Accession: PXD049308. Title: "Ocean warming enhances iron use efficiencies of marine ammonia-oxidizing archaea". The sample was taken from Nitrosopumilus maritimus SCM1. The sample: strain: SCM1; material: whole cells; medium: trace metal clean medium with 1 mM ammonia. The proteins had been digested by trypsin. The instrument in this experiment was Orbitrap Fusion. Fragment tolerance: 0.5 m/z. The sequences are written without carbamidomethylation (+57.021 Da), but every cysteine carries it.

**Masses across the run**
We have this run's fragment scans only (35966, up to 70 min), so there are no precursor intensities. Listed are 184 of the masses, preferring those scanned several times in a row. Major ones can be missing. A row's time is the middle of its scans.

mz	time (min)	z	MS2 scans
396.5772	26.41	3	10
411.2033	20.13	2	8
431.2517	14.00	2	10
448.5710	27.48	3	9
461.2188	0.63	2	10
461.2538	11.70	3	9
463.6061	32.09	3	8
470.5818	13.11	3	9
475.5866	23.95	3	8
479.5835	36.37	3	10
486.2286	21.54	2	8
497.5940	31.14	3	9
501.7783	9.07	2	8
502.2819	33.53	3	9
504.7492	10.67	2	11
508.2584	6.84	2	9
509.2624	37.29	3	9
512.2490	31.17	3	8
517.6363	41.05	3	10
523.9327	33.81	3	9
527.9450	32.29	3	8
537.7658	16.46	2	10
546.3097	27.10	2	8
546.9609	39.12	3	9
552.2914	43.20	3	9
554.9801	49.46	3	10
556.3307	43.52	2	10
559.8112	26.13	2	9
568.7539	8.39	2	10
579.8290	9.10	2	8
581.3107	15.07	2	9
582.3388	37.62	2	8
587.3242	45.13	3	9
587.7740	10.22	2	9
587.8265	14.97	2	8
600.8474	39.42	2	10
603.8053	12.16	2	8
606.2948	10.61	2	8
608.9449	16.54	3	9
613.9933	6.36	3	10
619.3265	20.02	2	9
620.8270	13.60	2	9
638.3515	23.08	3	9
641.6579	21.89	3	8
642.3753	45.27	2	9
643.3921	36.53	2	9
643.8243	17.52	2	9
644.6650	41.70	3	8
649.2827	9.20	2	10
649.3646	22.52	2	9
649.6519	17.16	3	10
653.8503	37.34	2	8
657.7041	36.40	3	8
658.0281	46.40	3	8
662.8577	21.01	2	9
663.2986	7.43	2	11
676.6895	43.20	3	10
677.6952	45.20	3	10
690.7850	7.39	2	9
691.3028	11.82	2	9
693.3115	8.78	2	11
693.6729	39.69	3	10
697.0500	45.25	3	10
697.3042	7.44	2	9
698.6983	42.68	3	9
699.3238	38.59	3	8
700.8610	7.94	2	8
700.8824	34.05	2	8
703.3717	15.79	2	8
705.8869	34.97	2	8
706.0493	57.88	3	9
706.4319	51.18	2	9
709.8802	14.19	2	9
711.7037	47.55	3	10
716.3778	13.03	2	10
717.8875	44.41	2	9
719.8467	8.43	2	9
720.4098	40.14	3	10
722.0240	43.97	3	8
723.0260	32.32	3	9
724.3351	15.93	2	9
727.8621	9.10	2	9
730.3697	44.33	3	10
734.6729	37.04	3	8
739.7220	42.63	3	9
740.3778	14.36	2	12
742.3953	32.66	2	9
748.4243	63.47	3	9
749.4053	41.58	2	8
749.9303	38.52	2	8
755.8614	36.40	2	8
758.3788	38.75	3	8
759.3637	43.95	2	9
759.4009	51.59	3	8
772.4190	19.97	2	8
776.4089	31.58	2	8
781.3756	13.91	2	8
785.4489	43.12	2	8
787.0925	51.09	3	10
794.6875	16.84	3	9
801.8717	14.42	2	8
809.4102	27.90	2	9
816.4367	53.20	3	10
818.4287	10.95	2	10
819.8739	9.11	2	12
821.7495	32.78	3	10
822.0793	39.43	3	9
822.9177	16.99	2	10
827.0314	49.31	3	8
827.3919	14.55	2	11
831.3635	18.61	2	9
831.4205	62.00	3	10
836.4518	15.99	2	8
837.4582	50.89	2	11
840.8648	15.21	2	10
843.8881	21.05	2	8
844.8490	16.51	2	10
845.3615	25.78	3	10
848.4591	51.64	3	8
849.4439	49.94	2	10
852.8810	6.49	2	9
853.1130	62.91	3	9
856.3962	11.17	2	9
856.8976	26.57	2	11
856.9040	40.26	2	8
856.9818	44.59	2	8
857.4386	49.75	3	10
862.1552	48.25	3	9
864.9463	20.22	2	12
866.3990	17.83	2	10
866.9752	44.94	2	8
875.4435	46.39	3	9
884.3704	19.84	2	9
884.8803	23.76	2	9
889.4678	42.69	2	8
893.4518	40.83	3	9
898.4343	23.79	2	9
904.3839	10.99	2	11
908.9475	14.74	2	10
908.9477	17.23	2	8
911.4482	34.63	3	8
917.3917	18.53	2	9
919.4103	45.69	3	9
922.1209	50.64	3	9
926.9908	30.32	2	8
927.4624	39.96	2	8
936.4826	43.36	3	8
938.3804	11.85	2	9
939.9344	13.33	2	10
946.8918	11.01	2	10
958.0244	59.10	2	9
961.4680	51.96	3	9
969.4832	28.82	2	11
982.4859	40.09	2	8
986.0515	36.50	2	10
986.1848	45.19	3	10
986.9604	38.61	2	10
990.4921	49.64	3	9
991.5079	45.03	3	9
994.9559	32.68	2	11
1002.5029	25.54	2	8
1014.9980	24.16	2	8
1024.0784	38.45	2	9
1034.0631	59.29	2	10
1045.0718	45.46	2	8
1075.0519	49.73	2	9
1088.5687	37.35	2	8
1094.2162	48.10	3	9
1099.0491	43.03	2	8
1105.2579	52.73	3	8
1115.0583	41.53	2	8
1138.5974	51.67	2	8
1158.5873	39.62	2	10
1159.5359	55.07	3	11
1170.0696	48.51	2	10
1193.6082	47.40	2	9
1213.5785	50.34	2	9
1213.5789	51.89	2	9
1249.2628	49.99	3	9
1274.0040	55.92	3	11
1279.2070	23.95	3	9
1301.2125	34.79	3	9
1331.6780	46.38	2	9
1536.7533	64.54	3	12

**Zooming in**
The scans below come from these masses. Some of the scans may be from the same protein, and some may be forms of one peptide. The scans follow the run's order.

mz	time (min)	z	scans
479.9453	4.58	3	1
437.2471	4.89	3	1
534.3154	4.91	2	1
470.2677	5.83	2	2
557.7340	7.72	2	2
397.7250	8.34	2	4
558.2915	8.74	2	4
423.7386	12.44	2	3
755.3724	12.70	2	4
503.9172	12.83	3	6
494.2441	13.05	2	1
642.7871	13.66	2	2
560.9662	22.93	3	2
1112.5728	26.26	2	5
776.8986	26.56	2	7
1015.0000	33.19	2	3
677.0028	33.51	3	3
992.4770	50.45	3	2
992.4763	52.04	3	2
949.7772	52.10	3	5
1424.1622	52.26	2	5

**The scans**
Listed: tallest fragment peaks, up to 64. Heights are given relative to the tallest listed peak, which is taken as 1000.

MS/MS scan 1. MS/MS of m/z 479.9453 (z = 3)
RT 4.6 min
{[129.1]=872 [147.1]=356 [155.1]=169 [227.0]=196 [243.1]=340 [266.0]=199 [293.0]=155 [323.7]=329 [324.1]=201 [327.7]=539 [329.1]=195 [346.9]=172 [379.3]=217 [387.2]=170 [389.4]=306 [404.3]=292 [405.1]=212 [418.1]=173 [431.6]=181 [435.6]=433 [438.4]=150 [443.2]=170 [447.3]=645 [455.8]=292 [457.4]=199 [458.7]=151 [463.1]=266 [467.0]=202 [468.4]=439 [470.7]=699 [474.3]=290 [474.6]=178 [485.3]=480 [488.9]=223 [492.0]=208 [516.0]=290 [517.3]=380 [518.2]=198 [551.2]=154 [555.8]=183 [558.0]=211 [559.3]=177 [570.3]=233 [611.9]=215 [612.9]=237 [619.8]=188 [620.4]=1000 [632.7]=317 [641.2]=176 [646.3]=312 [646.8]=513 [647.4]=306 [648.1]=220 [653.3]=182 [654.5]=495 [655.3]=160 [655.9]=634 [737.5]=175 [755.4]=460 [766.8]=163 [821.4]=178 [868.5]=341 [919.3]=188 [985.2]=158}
Assignments:
ion	m/z
y1 +K	147.1
y3 +QN	389.4
y4 +K	517.3
y5 +H	654.5
y6 +T	755.4
y7 +I	868.5
y9^2 +EI	555.8
y11^2 +GA	619.8
b6	570.3
b12^2	646.8
y2-H2O	243.1
y1-H2O or b3^2	129.1
prec-H2O^3	474.3
Leading candidate: KAGAEIITHKQNK, confident
Source protein: Glycosyl transferase family 2 (Nmar_0165, A9A1U0)

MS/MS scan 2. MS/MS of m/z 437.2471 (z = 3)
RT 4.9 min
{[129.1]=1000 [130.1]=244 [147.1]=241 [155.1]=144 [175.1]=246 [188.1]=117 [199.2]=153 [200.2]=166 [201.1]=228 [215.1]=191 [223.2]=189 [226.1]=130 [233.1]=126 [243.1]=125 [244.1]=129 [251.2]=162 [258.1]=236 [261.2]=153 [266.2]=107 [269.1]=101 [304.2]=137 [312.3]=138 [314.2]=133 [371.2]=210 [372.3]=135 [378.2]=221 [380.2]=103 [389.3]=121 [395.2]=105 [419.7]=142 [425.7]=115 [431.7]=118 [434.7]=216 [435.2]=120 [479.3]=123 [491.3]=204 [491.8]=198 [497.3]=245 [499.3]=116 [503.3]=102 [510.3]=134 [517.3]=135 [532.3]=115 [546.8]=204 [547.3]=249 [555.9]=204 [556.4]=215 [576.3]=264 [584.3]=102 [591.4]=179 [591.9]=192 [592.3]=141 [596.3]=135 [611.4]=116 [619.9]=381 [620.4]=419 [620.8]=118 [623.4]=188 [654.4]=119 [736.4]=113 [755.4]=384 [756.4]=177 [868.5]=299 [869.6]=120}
Compared with scan 1, this peptide measures about 128.09 Da lighter. The peaks in common include that scan's y1, y3, y4, y5, y6, y7, y9^2 and y11^2.
Assignments:
ion	m/z
y1 +K	147.1
y2 +N	261.2
y3 +Q	389.3
y4 +K	517.3
y5 +H	654.4
y6 +T	755.4
y6^2	378.2
y7 +I	868.5
y7^2	434.7
y8^2 +I	491.3
y9^2 +E	555.9
y10^2 +A	591.4
y11^2 +G	619.9
b2 +AG	129.1
b3 +A	200.2
y2-H2O	243.1
y4-H2O	499.3
y3-H2O or y9^3	371.2
y6+i	756.4
y7+i	869.6
Leading candidate: AGAEIITHKQNK, confident
Source protein: Glycosyl transferase family 2 (Nmar_0165, A9A1U0)

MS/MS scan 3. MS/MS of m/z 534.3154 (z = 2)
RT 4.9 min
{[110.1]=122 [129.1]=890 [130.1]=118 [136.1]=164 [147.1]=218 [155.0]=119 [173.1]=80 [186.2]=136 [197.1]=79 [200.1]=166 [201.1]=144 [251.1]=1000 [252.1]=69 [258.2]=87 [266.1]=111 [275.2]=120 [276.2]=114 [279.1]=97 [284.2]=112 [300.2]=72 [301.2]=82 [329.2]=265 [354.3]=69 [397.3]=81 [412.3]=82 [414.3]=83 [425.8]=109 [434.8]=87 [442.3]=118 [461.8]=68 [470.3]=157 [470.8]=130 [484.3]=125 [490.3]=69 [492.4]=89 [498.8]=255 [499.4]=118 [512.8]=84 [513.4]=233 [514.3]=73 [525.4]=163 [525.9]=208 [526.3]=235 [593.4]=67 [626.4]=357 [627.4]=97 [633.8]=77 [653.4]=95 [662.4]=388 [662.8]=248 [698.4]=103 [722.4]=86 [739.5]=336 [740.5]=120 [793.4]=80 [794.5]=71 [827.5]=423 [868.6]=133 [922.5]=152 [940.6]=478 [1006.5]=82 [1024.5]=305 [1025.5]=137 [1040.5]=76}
Assignments: none made
Leading candidate: none found

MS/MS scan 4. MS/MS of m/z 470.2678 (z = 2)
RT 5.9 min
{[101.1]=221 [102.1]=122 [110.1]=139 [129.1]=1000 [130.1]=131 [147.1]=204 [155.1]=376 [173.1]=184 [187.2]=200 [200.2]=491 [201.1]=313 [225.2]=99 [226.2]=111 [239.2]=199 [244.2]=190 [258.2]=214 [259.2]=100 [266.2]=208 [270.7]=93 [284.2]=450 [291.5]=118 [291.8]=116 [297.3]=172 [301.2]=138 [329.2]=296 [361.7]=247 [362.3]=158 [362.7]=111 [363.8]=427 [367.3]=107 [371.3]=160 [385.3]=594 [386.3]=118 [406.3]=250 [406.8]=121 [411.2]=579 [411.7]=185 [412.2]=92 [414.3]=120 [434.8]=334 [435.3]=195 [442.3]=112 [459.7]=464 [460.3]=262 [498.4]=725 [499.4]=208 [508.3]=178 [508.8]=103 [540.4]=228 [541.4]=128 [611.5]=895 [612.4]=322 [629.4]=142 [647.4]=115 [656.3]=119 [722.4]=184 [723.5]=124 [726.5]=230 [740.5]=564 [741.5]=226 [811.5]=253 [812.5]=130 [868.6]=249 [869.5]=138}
Against scan 2, this peptide measures about 370.20 Da lighter. The peaks in common include scan 2's b2, b3 and y1. Shifted by that mass, divided by the ion's charge: scan 2's y5 to 284.2 (y2 here), y6 to 385.3 (y3 here), y7 to 498.4 (y4 here), y10^2 to 406.3 (y7^2 here), y11^2 to 434.8 (y8^2 here).
Assignments:
ion	m/z
y1 +K	147.1
y2 +H	284.2
y3 +T	385.3
y4 +I	498.4
y5 +I	611.5
y6 +E	740.5
y7 +A	811.5
y7^2	406.3
y8 +G	868.6
y8^2	434.8
b2 +AG	129.1
b3 +A	200.2
b4 +E	329.2
b5 +I	442.3
y2-H2O	266.2
y3-H2O	367.3
y6-H2O	722.4
a2	101.1
a5	414.3
imm H	110.1
y3+i	386.3
y4+i	499.4
y5+i	612.4
y6+i	741.5
y7+i	812.5
y8+i	869.5
Leading candidate: AGAEIITHK, confident
Source protein: Glycosyl transferase family 2 (Nmar_0165, A9A1U0)

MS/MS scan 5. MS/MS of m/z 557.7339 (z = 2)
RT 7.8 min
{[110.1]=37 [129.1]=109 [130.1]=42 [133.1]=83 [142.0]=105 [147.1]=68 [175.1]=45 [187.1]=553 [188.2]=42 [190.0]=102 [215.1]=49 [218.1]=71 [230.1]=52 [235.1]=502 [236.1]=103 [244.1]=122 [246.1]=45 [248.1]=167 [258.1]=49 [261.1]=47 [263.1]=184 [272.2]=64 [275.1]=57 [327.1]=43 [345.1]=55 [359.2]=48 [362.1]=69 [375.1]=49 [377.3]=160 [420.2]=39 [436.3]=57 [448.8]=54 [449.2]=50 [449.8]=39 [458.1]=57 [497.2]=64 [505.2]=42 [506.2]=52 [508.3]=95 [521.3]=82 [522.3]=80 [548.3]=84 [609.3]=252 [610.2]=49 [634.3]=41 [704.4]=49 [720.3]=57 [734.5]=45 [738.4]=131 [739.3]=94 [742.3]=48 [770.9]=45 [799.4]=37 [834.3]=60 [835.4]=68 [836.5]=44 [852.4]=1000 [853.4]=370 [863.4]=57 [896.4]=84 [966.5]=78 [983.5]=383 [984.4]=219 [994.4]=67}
Assignments:
ion	m/z
y1 +K	147.1
y2 +T	248.1
y3 +E	377.3
y4 +M	508.3
y5 +T	609.3
y6 +E	738.4
y7 +N	852.4
y8 +M	983.5
b2 +MM	263.1
b4 +NE	506.2
y1-H2O	129.1
y7-H2O	834.3
y7-NH3	835.4
y8-NH3	966.5
a2	235.1
y5+i	610.2
y7-NH3+i	836.5
y7+i	853.4
y8+i	984.4
Leading candidate: MMNETMETK, confident
Source protein: Glycosyl transferase family 2 (Nmar_0165, A9A1U0)

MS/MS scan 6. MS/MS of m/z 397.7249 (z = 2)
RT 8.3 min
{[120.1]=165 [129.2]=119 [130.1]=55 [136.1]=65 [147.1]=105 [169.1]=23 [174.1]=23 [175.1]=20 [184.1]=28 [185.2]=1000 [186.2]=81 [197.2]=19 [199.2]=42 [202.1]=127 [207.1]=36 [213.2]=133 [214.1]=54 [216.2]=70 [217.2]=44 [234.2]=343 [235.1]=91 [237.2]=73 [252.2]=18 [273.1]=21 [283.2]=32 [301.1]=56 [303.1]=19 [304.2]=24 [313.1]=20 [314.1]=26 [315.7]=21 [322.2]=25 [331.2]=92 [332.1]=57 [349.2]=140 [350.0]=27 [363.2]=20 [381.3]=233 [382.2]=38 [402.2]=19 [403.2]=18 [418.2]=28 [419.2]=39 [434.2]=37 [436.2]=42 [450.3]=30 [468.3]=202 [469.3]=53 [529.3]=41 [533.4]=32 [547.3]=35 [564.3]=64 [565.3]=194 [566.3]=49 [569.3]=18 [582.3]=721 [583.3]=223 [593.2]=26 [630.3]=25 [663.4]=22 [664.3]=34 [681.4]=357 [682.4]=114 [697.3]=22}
Assignments:
ion	m/z
y1 +K	147.1
y2 +S	234.2
y3 +F	381.3
y4 +S	468.3
y5 +N	582.3
y6 +V	681.4
b2 +LV	213.2
y1-H2O	129.2
y2-H2O	216.2
y4-H2O	450.3
y5-H2O	564.3
y5-NH3	565.3
y6-H2O	663.4
y6-NH3	664.3
b6-H2O	630.3
a2	185.2
a5	533.4
imm F	120.1
y3+i	382.2
y4+i	469.3
y5-NH3+i	566.3
y5+i	583.3
y6+i	682.4
Leading candidate: LVNSFSK, confident
Source protein: Glycosyl transferase family 2 (Nmar_0165, A9A1U0)

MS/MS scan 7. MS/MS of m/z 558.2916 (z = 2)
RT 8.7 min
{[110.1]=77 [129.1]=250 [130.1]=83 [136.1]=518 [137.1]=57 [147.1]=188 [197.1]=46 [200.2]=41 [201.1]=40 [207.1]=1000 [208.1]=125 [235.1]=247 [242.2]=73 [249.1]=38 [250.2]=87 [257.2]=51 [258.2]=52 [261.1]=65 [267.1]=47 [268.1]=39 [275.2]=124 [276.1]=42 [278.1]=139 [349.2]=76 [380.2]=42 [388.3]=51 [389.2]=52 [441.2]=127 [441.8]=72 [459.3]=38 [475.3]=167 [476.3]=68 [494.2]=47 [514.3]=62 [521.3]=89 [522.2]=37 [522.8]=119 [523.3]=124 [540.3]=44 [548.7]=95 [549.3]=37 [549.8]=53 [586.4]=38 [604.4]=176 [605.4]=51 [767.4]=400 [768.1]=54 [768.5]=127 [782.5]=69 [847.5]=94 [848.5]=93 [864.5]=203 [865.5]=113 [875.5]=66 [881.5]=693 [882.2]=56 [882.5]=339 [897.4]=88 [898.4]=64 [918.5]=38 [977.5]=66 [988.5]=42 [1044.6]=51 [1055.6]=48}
Assignments:
ion	m/z
y1 +K	147.1
y2 +K	275.2
y3 +L	388.3
y4 +S	475.3
y5 +E	604.4
y6 +Y	767.4
y7 +N	881.5
y7^2	441.2
y8 +Y	1044.6
y8^2	523.3
b2 +AY	235.1
b3 +N	349.2
y1-H2O	129.1
y2-H2O	257.2
y2-NH3	258.2
y5-H2O	586.4
y7-NH3	864.5
b4-H2O	494.2
a2	207.1
prec-H2O^2	549.3
imm Y	136.1
y4+i	476.3
y5+i	605.4
y7-NH3+i	865.5
Leading candidate: AYNYESLKK, confident
Source protein: Glycosyl transferase family 2 (Nmar_0165, A9A1U0)

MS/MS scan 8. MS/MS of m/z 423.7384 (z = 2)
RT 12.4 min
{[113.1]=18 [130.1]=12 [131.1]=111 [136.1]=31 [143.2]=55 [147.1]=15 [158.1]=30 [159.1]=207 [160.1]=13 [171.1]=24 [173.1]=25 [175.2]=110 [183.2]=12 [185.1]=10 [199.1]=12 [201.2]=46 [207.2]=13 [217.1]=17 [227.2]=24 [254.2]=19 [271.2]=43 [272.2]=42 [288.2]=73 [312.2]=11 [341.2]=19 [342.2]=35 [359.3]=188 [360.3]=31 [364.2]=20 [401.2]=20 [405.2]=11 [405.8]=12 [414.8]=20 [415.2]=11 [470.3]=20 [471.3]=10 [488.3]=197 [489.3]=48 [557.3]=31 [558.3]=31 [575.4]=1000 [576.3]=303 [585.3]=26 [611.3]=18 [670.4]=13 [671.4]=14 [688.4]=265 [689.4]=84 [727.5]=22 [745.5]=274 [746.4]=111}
Assignments:
ion	m/z
y1 +R	175.2
y4 +EAL	488.3
y5 +S	575.4
y6 +L	688.4
y7 +G	745.5
b2 +TG	159.1
b3 +L	272.2
y1-NH3	158.1
y2-NH3	271.2
y5-H2O	557.3
y5-NH3	558.3
y7-H2O	727.5
a2	131.1
y3 or b4	359.3
prec-H2O^2	414.8
y4+i	489.3
y5+i	576.3
y6+i	689.4
y7+i	746.4
Leading candidate: TGLSEALR, confident
Source protein: Glycosyl transferase family 2 (Nmar_0165, A9A1U0)

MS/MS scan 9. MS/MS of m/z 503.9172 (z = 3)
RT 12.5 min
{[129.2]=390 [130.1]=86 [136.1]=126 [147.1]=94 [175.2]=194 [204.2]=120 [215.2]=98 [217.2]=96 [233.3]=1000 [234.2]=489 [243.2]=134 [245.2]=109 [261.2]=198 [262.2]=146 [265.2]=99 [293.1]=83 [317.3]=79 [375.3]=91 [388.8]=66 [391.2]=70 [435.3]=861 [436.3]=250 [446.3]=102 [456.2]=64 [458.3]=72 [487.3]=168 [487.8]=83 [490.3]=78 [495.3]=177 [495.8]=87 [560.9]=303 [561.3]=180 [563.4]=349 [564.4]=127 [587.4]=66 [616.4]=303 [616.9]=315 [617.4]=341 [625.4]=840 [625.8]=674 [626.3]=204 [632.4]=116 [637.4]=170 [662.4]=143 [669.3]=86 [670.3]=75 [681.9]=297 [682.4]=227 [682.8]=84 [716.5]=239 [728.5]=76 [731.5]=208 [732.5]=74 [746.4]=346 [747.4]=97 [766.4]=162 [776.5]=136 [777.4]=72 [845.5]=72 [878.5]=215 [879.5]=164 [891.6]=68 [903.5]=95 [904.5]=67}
Assignments:
ion	m/z
y1 +R	175.2
y3 +PY	435.3
y4 +K	563.4
y5 +V	662.4
y6 +N	776.5
y6^2	388.8
y7 +D	891.6
y7^2	446.3
y9^2 +DN	560.9
y10^2 +E	625.4
y11^2 +L	681.9
b2 +FL	261.2
b2-H2O	243.2
b4-H2O	487.3
a2	233.3
imm Y	136.1
y3+i	436.3
y4+i	564.4
y6+i	777.4
Leading candidate: FLEDNDNVKPYR, confident
Source protein: Glycosyl transferase family 2 (Nmar_0165, A9A1U0)

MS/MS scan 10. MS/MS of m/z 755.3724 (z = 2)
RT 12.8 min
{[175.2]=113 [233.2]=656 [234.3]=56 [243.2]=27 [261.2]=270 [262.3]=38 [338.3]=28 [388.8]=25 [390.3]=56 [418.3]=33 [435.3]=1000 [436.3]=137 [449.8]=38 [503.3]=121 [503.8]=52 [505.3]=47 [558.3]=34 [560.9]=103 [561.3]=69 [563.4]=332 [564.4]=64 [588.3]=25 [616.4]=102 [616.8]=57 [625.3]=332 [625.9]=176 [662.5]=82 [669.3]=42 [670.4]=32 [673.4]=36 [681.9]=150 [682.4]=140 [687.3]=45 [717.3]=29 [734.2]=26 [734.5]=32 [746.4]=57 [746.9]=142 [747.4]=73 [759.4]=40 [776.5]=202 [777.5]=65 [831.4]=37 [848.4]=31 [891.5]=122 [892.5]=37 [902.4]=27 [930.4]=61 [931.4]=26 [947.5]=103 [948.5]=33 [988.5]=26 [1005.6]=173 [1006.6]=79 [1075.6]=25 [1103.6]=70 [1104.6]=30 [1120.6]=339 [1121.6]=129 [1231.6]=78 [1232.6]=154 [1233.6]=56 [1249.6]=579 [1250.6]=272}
The same neutral mass as scan 9, at another charge and at about the same time. Recurring here: scan 9's y4, y5, y6, y6^2, y7, y9^2, y10^2 and y11^2.
Assignments:
ion	m/z
y1 +R	175.2
y2 +Y	338.3
y3 +P	435.3
y4 +K	563.4
y5 +V	662.5
y6 +N	776.5
y6^2	388.8
y7 +D	891.5
y8 +N	1005.6
y8^2	503.3
y9 +D	1120.6
y9^2	560.9
y10 +E	1249.6
y10^2	625.3
y11^2 +L	681.9
b2 +FL	261.2
b3 +E	390.3
b4 +D	505.3
b6 +ND	734.5
b7 +N	848.4
b8 +V	947.5
b9 +K	1075.6
y3-NH3	418.3
y6-NH3	759.4
y8-NH3	988.5
y9-NH3	1103.6
y10-H2O	1231.6
y10-NH3	1232.6
y10-H2O^2	616.4
b2-H2O	243.2
b6-NH3	717.3
b7-NH3	831.4
b8-NH3	930.4
a2	233.2
prec-H2O^2	746.4
y3+i	436.3
y4+i	564.4
y6+i	777.5
y7+i	892.5
b8-NH3+i	931.4
b8+i	948.5
y8+i	1006.6
y9-NH3+i	1104.6
y9+i	1121.6
y10-NH3+i	1233.6
y10+i	1250.6
Leading candidate: FLEDNDNVKPYR, confident
Source protein: Glycosyl transferase family 2 (Nmar_0165, A9A1U0)

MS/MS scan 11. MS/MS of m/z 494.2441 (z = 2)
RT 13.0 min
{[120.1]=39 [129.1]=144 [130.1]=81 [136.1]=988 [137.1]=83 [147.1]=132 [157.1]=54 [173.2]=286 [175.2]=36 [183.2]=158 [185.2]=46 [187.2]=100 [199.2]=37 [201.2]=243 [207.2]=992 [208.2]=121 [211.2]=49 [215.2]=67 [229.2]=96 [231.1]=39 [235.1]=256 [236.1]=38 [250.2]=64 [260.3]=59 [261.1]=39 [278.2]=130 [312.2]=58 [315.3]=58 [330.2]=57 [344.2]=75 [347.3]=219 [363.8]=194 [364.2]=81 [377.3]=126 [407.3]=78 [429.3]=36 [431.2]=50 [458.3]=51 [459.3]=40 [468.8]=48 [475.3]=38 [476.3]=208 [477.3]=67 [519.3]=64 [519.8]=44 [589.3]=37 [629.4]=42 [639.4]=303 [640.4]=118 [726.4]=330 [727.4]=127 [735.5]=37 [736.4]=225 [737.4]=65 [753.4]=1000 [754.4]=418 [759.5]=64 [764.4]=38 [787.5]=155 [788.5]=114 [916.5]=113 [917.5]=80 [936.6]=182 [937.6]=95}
Relative to scan 7, this peptide measures about 128.10 Da lighter. The peaks in common include scan 7's b2 and y1. Moved by the same mass: scan 7's y3 to 260.3 (y2 here), y4 to 347.3 (y3 here), y5 to 476.3 (y4 here), y6 to 639.4 (y5 here), y7 to 753.4 (y6 here).
Assignments:
ion	m/z
y1 +K	147.1
y2 +L	260.3
y3 +S	347.3
y4 +E	476.3
y5 +Y	639.4
y6 +N	753.4
y6^2	377.3
y7 +Y	916.5
b2 +AY	235.1
y1-H2O	129.1
y3-NH3	330.2
y4-H2O	458.3
y6-H2O	735.5
y6-NH3	736.4
a2	207.2
imm Y	136.1
y4+i	477.3
y5+i	640.4
y6-NH3+i	737.4
y6+i	754.4
y7+i	917.5
Leading candidate: AYNYESLK, confident
Source protein: Glycosyl transferase family 2 (Nmar_0165, A9A1U0)

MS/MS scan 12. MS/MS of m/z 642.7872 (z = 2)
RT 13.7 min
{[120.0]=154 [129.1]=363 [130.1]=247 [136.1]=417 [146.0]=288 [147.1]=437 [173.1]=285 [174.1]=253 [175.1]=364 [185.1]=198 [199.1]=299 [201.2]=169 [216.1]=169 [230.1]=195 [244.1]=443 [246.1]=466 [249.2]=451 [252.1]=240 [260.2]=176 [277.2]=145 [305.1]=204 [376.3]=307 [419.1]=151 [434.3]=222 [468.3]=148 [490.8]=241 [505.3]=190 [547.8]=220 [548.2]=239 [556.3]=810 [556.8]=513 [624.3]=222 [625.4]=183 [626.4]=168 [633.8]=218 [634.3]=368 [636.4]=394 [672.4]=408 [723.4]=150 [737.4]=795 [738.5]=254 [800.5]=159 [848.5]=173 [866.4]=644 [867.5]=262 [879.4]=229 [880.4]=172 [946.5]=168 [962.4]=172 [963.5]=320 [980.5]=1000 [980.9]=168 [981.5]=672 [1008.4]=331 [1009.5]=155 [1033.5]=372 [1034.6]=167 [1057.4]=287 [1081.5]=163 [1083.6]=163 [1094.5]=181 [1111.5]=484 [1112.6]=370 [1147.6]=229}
Assignments:
ion	m/z
y1 +K	147.1
y3 +TK	376.3
y4 +E	505.3
y5 +M	636.4
y6 +T	737.4
y7 +E	866.4
y8 +N	980.5
y8^2	490.8
y9 +M	1111.5
y9^2	556.3
b1 +[Acetyl]-M	174.1
b2 +M	305.1
b3 +N	419.1
b4 +E	548.2
y1-H2O	129.1
y7-H2O	848.5
y8-H2O	962.4
y9-NH3	1094.5
a1	146.0
a2	277.2
prec-H2O^2	633.8
y6+i	738.5
y7+i	867.5
y9+i	1112.6
Leading candidate: [Acetyl]-MMNETMETKK, confident
Source protein: Glycosyl transferase family 2 (Nmar_0165, A9A1U0)

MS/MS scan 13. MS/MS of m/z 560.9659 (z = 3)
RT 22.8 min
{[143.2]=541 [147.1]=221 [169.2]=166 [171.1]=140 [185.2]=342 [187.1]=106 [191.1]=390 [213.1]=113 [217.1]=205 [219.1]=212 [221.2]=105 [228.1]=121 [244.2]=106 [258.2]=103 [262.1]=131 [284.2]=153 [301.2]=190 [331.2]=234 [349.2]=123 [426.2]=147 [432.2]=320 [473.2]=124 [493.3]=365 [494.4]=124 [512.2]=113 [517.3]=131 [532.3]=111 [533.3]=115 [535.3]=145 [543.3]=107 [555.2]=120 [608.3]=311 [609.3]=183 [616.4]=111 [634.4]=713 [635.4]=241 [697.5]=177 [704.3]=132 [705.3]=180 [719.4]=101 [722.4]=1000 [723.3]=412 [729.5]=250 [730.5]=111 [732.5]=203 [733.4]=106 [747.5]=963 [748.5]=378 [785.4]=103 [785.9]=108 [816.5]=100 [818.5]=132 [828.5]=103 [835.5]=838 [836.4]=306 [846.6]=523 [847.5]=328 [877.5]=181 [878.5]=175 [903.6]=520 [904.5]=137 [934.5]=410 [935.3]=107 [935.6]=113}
Assignments:
ion	m/z
y1 +K	147.1
y2 +D	262.1
y3 +S	349.2
y5 +GS	493.3
y6 +D	608.3
y7 +N	722.4
y8 +I	835.5
y9 +V	934.5
b5	535.3
b6 +V	634.4
b7 +L	747.5
b8 +V	846.6
y2-H2O	244.2
y3-H2O	331.2
y7-H2O	704.3
y7-NH3	705.3
b2-H2O	258.2
b5-H2O	517.3
b6-H2O	616.4
b7-H2O	729.5
prec-H2O^3	555.2
y5+i	494.4
b6+i	635.4
y7+i	723.3
b7+i	748.5
y8+i	836.4
b8+i	847.5
y9+i	935.3
Leading candidate: KFATSVLVINDGSSDK, confident
Source protein: Glycosyl transferase family 2 (Nmar_0165, A9A1U0)

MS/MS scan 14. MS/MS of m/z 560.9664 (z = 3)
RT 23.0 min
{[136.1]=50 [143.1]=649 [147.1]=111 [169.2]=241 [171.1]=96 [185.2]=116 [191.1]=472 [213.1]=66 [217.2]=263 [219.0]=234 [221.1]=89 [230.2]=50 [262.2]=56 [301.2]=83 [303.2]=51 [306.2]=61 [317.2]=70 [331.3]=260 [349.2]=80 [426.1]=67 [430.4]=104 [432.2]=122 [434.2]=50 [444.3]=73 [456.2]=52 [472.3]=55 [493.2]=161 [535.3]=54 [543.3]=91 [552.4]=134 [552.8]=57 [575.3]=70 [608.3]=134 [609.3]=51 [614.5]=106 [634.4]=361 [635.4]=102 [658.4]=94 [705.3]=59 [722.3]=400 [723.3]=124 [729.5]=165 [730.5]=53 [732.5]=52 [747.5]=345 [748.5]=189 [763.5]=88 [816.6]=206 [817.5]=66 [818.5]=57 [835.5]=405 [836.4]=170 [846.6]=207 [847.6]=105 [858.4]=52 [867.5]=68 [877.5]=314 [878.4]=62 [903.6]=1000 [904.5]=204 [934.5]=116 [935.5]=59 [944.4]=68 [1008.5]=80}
Same precursor as scan 13 and at about the same time. The peaks in common include that scan's y1, y2, y3, y5, y6, y7, y8 and y9.
Assignments:
ion	m/z
y1 +K	147.1
y2 +D	262.2
y3 +S	349.2
y5 +GS	493.2
y6 +D	608.3
y7 +N	722.3
y8 +I	835.5
y9 +V	934.5
b5	535.3
b6 +V	634.4
b7 +L	747.5
b8 +V	846.6
y3-H2O	331.3
y7-NH3	705.3
b4-H2O	430.4
b7-H2O	729.5
b12-H2O^2	614.5
y6+i	609.3
b6+i	635.4
y7+i	723.3
b7+i	748.5
y8+i	836.4
b8+i	847.6
y9+i	935.5
Leading candidate: KFATSVLVINDGSSDK, confident
Source protein: Glycosyl transferase family 2 (Nmar_0165, A9A1U0)

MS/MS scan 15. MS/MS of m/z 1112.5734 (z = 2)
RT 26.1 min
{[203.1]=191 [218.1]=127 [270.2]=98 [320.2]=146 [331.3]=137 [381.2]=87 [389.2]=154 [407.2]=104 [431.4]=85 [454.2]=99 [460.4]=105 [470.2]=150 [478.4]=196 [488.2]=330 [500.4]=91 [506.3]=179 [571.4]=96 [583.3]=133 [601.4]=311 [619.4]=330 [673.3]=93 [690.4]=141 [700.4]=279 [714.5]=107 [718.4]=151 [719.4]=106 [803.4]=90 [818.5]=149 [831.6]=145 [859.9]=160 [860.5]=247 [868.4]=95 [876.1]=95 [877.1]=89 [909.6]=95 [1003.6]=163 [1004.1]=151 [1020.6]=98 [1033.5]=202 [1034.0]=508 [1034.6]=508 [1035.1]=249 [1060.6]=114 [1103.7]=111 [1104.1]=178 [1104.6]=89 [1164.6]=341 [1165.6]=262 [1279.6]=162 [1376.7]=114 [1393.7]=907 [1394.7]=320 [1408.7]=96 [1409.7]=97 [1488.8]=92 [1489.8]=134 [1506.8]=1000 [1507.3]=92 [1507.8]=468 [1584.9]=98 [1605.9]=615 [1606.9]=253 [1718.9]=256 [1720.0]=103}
Assignments:
ion	m/z
y2 +AK	218.1
y3 +I	331.3
y4 +E	460.4
y6 +TE	690.4
y7 +K	818.5
y9 +SD	1020.6
y11 +GS	1164.6
y12 +D	1279.6
y13 +N	1393.7
y14 +I	1506.8
y15 +V	1605.9
y16 +L	1718.9
y16^2	859.9
y17^2 +V	909.6
b3 +FAT	320.2
b4 +S	407.2
b5 +V	506.3
b6 +L	619.4
b7 +V	718.4
b8 +I	831.6
b10 +ND	1060.6
y5-H2O	571.4
y6-NH3	673.3
y14-H2O	1488.8
b4-H2O	389.2
b5-H2O	488.2
b6-H2O	601.4
b7-H2O	700.4
a5	478.4
y15^2 or a8	803.4
y9-NH3 or y19^2	1003.6
prec-H2O^2	1103.7
y11+i	1165.6
y13+i	1394.7
y15+i	1606.9
y16+i	1720.0
Leading candidate: FATSVLVINDGSSDKTEEIAK, confident
Source protein: Glycosyl transferase family 2 (Nmar_0165, A9A1U0)

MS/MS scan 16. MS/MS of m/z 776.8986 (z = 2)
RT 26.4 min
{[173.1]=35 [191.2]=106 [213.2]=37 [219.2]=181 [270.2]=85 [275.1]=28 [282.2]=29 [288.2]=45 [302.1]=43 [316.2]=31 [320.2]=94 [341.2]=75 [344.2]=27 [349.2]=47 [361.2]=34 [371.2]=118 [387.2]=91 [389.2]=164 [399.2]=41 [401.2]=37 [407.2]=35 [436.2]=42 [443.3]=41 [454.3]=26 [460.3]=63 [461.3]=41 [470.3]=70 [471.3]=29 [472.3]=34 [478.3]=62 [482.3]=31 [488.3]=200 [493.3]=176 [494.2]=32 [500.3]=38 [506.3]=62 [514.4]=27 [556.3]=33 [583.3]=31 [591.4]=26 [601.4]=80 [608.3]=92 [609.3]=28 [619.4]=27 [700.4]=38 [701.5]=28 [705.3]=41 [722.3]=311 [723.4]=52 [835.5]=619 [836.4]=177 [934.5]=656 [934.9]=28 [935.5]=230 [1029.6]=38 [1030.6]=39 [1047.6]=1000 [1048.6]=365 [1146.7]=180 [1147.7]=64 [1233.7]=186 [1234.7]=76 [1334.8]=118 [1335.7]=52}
Relative to scan 13, this peptide measures about 128.09 Da lighter. Recurring here: that scan's y3, y5, y6, y7, y8 and y9. Moved by the same mass: scan 13's b5 to 407.2 (b4 here), b6 to 506.3 (b5 here), b7 to 619.4 (b6 here).
Assignments:
ion	m/z
y3 +SDK	349.2
y4 +S	436.2
y5 +G	493.3
y6 +D	608.3
y7 +N	722.3
y8 +I	835.5
y9 +V	934.5
y10 +L	1047.6
y11 +V	1146.7
y12 +S	1233.7
y13 +T	1334.8
b2 +FA	219.2
b3 +T	320.2
b4 +S	407.2
b5 +V	506.3
b6 +L	619.4
y7-NH3	705.3
y10-H2O	1029.6
y10-NH3	1030.6
b3-H2O	302.1
b4-H2O	389.2
b5-H2O	488.3
b6-H2O	601.4
b7-H2O	700.4
a2	191.2
a5	478.3
a6	591.4
y5+i	494.2
y6+i	609.3
y7+i	723.4
y8+i	836.4
y10+i	1048.6
y11+i	1147.7
y12+i	1234.7
y13+i	1335.7
Leading candidate: FATSVLVINDGSSDK, confident
Source protein: Glycosyl transferase family 2 (Nmar_0165, A9A1U0)

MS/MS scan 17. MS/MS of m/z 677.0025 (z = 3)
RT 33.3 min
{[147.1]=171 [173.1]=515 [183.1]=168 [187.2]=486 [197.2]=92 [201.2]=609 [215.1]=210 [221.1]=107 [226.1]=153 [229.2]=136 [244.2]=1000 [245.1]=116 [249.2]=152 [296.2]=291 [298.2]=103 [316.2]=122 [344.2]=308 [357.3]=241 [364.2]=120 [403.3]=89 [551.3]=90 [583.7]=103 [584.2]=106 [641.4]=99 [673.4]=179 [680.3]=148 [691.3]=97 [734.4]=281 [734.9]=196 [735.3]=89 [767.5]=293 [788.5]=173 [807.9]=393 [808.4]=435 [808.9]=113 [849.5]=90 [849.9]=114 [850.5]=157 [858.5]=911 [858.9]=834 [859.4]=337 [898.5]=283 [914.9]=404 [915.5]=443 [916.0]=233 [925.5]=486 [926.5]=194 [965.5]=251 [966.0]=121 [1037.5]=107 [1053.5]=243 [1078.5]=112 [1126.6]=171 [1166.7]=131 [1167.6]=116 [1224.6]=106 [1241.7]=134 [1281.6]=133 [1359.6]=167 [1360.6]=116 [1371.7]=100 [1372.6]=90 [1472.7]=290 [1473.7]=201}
Assignments:
ion	m/z
y1 +K	147.1
y2 +P	244.2
y3 +L	357.3
y6 +SND	673.4
y7 +D	788.5
y8 +H	925.5
y9 +Q	1053.5
y10 +L	1166.7
y10^2	584.2
y11 +D	1281.6
y11^2	641.4
y13^2 +DA	734.4
y14^2 +F	807.9
y15^2 +T	858.5
y16^2 +I	914.9
y17^2 +T	965.5
b2 +VT	201.2
b11	1241.7
y2-H2O	226.1
y15-H2O^2	849.5
b2-H2O	183.1
b3-H2O	296.2
b11-NH3	1224.6
a2	173.1
y8+i	926.5
y10+i	1167.6
Leading candidate: VTITFDADLQHDSNDLPK, confident
Source protein: Glycosyl transferase family 2 (Nmar_0165, A9A1U0)

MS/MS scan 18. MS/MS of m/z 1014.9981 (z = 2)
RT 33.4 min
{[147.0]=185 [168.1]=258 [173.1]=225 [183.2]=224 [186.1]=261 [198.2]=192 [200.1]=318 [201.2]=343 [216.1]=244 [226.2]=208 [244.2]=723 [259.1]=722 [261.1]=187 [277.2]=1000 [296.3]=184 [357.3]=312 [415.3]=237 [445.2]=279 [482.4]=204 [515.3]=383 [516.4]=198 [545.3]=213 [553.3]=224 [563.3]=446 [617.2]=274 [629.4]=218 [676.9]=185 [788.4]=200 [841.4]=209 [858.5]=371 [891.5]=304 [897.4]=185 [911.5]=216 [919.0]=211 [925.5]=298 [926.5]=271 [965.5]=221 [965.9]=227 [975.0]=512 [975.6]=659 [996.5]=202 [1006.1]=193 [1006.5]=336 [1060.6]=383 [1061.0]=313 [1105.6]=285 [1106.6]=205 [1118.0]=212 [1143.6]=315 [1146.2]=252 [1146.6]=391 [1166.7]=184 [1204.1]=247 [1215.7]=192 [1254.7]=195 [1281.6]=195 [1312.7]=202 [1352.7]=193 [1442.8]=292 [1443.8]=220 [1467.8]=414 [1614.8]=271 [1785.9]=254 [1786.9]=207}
Same neutral mass as scan 17, in a different charge state and at about the same time. The peaks in common include scan 17's y2, y3, y7, y8, y10, y11, y15^2 and y17^2.
Assignments:
ion	m/z
y1 +K	147.0
y2 +P	244.2
y3 +L	357.3
y7	788.4
y8 +H	925.5
y10 +LQ	1166.7
y11 +D	1281.6
y12 +A	1352.7
y12^2	676.9
y13 +D	1467.8
y14 +F	1614.8
y15^2 +T	858.5
y17^2 +TI	965.5
b2 +VT	201.2
b4 +IT	415.3
b13	1443.8
b16 +NDL	1785.9
y2-H2O	226.2
b2-H2O	183.2
b3-H2O	296.3
b5-NH3	545.3
a2	173.1
prec-H2O^2	1006.1
b16+i	1786.9
Leading candidate: VTITFDADLQHDSNDLPK, confident
Source protein: Glycosyl transferase family 2 (Nmar_0165, A9A1U0)

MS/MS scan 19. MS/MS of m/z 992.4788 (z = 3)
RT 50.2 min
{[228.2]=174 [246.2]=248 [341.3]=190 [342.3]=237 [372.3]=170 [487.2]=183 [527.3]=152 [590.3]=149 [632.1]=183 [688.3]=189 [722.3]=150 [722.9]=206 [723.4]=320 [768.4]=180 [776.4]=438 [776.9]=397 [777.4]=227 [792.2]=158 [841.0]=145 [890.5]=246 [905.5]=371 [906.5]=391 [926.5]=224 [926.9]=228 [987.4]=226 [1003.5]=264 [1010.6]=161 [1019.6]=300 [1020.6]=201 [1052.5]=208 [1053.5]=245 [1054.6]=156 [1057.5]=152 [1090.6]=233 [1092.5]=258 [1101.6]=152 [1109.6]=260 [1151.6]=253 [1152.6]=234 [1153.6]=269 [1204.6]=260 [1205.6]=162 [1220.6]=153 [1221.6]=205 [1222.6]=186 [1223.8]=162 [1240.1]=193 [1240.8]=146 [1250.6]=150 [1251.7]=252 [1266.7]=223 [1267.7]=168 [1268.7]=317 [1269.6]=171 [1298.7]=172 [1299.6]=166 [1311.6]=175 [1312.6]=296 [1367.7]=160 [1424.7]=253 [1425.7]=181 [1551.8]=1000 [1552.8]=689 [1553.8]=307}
Assignments:
ion	m/z
y8	890.5
y9 +E	1019.6
y10 +A	1090.6
y11 +N	1204.6
y12 +Y	1367.7
y14 +PS	1551.8
y14^2	776.4
y19^2	1092.5
b7	792.2
b8 +I	905.5
b9 +F	1052.5
b10 +V	1151.6
b11 +C	1311.6
b12 +I	1424.7
y9+i	1020.6
y11+i	1205.6
b12+i	1425.7
y14+i	1552.8
Leading candidate: KNSMSDEIFVCIPSYNAESTIEEAIK, fairly confident
Source protein: Glycosyl transferase family 2 (Nmar_0165, A9A1U0)

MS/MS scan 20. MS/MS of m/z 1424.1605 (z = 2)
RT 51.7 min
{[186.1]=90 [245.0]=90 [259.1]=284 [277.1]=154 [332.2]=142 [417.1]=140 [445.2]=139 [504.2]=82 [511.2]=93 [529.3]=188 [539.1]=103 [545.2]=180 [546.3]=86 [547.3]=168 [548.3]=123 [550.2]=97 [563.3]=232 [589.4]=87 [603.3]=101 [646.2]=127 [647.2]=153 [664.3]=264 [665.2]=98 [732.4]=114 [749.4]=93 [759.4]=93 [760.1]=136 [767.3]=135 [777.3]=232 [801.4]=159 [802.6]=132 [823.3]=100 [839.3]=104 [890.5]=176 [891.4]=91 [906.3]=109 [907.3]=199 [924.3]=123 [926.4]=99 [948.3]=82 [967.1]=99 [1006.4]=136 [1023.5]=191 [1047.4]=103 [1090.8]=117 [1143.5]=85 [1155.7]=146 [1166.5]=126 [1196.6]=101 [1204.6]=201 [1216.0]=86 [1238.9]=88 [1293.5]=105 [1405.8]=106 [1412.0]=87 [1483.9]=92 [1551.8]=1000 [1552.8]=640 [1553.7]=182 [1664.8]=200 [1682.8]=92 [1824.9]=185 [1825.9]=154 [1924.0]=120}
Relative to scan 19, the neutral mass is about 128.11 Da lighter. The peaks in common include scan 19's y8, y11 and y14. Moved by the same mass: that scan's b7 to 664.3 (b6 here), b8 to 777.3 (b7 here), b9 to 924.3 (b8 here), b10 to 1023.5 (b9 here).
Assignments:
ion	m/z
y5	589.4
y8 +STI	890.5
y11 +NAE	1204.6
y14 +PSY	1551.8
y15 +I	1664.8
y16 +C	1824.9
y17 +V	1924.0
b6	664.3
b7 +I	777.3
b8 +F	924.3
b9 +V	1023.5
b6-H2O	646.2
b6-NH3	647.2
b7-H2O	759.4
b8-NH3	907.3
b9-NH3	1006.4
b10-NH3	1166.5
a7	749.4
b6+i	665.2
y8+i	891.4
y14+i	1552.8
y16+i	1825.9
Leading candidate: NSMSDEIFVCIPSYNAESTIEEAIK, fairly confident
Source protein: Glycosyl transferase family 2 (Nmar_0165, A9A1U0)

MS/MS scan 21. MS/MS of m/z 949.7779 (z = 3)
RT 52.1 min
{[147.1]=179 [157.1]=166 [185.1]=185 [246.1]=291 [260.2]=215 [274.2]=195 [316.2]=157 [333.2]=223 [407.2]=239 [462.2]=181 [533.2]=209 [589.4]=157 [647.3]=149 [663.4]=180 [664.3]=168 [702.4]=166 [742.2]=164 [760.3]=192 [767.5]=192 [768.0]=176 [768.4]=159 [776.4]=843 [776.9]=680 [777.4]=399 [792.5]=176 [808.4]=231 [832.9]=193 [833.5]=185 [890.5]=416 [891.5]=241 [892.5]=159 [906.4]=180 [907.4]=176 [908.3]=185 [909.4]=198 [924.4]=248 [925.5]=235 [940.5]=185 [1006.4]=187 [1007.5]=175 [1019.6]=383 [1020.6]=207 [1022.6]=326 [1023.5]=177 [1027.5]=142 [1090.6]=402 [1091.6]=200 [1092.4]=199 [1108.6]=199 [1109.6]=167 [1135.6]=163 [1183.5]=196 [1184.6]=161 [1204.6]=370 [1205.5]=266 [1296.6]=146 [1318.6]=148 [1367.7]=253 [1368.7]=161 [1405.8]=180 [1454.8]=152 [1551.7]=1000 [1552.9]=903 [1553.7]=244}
Same neutral mass as scan 20, in a different charge state and at about the same time. Recurring here: scan 20's b8, y5, y8, y11 and y14.
Assignments:
ion	m/z
y1 +K	147.1
y2 +I	260.2
y5 +EEA	589.4
y6 +I	702.4
y8 +ST	890.5
y9 +E	1019.6
y10 +A	1090.6
y11 +N	1204.6
y12 +Y	1367.7
y13 +S	1454.8
y14 +P	1551.7
y14^2	776.4
y15^2 +I	832.9
b3 +NSM	333.2
b8	924.4
b10 +VC	1183.5
b11 +I	1296.6
y14-H2O^2	767.5
b2-NH3	185.1
b3-NH3	316.2
b6-NH3	647.3
b7-NH3	760.3
b9-NH3	1006.4
y8+i	891.5
y9+i	1020.6
y10+i	1091.6
b10+i	1184.6
y11+i	1205.5
y12+i	1368.7
y14+i	1552.9
Leading candidate: NSMSDEIFVCIPSYNAESTIEEAIK, confident
Source protein: Glycosyl transferase family 2 (Nmar_0165, A9A1U0)

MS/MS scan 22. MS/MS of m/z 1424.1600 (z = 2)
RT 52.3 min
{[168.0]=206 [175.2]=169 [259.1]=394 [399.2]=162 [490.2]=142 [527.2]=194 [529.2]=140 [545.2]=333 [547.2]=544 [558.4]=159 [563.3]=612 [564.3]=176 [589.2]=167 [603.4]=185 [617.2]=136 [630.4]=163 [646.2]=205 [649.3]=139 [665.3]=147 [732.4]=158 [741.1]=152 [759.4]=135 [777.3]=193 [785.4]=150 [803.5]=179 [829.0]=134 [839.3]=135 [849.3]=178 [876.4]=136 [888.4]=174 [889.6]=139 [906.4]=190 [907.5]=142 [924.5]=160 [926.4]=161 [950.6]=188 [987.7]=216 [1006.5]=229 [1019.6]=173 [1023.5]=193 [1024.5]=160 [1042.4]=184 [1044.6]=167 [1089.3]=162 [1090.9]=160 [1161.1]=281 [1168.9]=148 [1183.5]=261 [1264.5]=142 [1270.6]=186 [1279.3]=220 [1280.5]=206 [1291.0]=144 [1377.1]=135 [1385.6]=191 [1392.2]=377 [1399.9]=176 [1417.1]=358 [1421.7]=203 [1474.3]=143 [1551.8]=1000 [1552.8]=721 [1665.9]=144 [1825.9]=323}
Same precursor as scan 20. Recurring here: that scan's b7, b8, b9, y5 and y14.
Assignments:
ion	m/z
y5	589.2
y7 +TI	803.5
y9 +ES	1019.6
y14	1551.8
b7	777.3
b8 +F	924.5
b9 +V	1023.5
b10 +C	1183.5
y7-H2O	785.4
b6-H2O	646.2
b7-H2O	759.4
b8-H2O	906.4
b9-NH3	1006.5
b9+i	1024.5
y14+i	1552.8
Leading candidate: NSMSDEIFVCIPSYNAESTIEEAIK, fairly confident
Source protein: Glycosyl transferase family 2 (Nmar_0165, A9A1U0)

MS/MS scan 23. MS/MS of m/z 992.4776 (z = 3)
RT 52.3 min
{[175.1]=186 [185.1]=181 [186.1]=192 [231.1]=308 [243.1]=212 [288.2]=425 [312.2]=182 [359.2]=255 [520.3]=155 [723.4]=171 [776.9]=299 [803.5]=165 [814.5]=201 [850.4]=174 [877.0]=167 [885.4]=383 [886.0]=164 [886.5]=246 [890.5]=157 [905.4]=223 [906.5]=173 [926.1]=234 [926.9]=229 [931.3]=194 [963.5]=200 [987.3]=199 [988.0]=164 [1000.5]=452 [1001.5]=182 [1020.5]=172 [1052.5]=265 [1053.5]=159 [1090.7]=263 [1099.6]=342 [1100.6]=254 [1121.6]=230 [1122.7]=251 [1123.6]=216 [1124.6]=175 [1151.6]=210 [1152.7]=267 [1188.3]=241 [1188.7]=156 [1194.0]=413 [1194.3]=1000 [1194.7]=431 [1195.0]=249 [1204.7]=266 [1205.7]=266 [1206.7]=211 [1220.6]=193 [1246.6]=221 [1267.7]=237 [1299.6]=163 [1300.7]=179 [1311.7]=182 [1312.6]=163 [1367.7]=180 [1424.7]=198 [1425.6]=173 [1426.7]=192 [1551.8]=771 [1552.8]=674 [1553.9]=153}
Same precursor as scan 19, but 2 min later. The peaks in common include that scan's b10, b11, b12, y8, y10, y11, y12 and y14.
Assignments:
ion	m/z
y7	803.5
y8 +S	890.5
y10 +AE	1090.7
y11 +N	1204.7
y12 +Y	1367.7
y14 +PS	1551.8
b2 +KN	243.1
b4^2 +SM	231.1
b8	905.4
b9 +F	1052.5
b10 +V	1151.6
b11 +C	1311.7
b12 +I	1424.7
b21^2	1194.3
y21-H2O^2	1205.7
b3-H2O	312.2
a5	520.3
b9+i	1053.5
b11+i	1312.6
b12+i	1425.6
y14+i	1552.8
Leading candidate: KNSMSDEIFVCIPSYNAESTIEEAIK, confident
Source protein: Glycosyl transferase family 2 (Nmar_0165, A9A1U0)

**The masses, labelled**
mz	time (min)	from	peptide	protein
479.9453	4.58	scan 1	KAGAEIITHKQNK	Glycosyl transferase family 2 (A9A1U0)
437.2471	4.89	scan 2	AGAEIITHKQNK	Glycosyl transferase family 2 (A9A1U0)
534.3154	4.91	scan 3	no label	-
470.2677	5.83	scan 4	AGAEIITHK	Glycosyl transferase family 2 (A9A1U0)
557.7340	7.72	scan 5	MMNETMETK	Glycosyl transferase family 2 (A9A1U0)
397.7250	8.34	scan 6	LVNSFSK	Glycosyl transferase family 2 (A9A1U0)
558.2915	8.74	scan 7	AYNYESLKK	Glycosyl transferase family 2 (A9A1U0)
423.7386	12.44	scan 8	TGLSEALR	Glycosyl transferase family 2 (A9A1U0)
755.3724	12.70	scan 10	FLEDNDNVKPYR	Glycosyl transferase family 2 (A9A1U0)
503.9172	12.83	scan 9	FLEDNDNVKPYR	Glycosyl transferase family 2 (A9A1U0)
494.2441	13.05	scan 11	AYNYESLK	Glycosyl transferase family 2 (A9A1U0)
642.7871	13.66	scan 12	[Acetyl]-MMNETMETKK	Glycosyl transferase family 2 (A9A1U0)
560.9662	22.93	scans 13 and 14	KFATSVLVINDGSSDK	Glycosyl transferase family 2 (A9A1U0)
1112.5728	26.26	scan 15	FATSVLVINDGSSDKTEEIAK	Glycosyl transferase family 2 (A9A1U0)
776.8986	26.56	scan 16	FATSVLVINDGSSDK	Glycosyl transferase family 2 (A9A1U0)
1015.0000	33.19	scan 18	VTITFDADLQHDSNDLPK	Glycosyl transferase family 2 (A9A1U0)
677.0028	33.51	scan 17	VTITFDADLQHDSNDLPK	Glycosyl transferase family 2 (A9A1U0)
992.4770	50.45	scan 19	KNSMSDEIFVCIPSYNAESTIEEAIK	Glycosyl transferase family 2 (A9A1U0)
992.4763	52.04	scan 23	KNSMSDEIFVCIPSYNAESTIEEAIK	Glycosyl transferase family 2 (A9A1U0)
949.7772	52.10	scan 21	NSMSDEIFVCIPSYNAESTIEEAIK	Glycosyl transferase family 2 (A9A1U0)
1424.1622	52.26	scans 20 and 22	NSMSDEIFVCIPSYNAESTIEEAIK	Glycosyl transferase family 2 (A9A1U0)

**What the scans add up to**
- Scans 1, 2, 4, 5, 6, 7, 8, 9, 10, 11, 12, 13, 14, 15, 16, 17, 18, 19, 20, 21, 22 and 23: 16 peptides of Glycosyl transferase family 2 (Nmar_0165, A9A1U0). These scans cover residues 1-35, 39-73, 81-88, 93-110, 128-139, 149-155 and 167-175 of its 321 residues.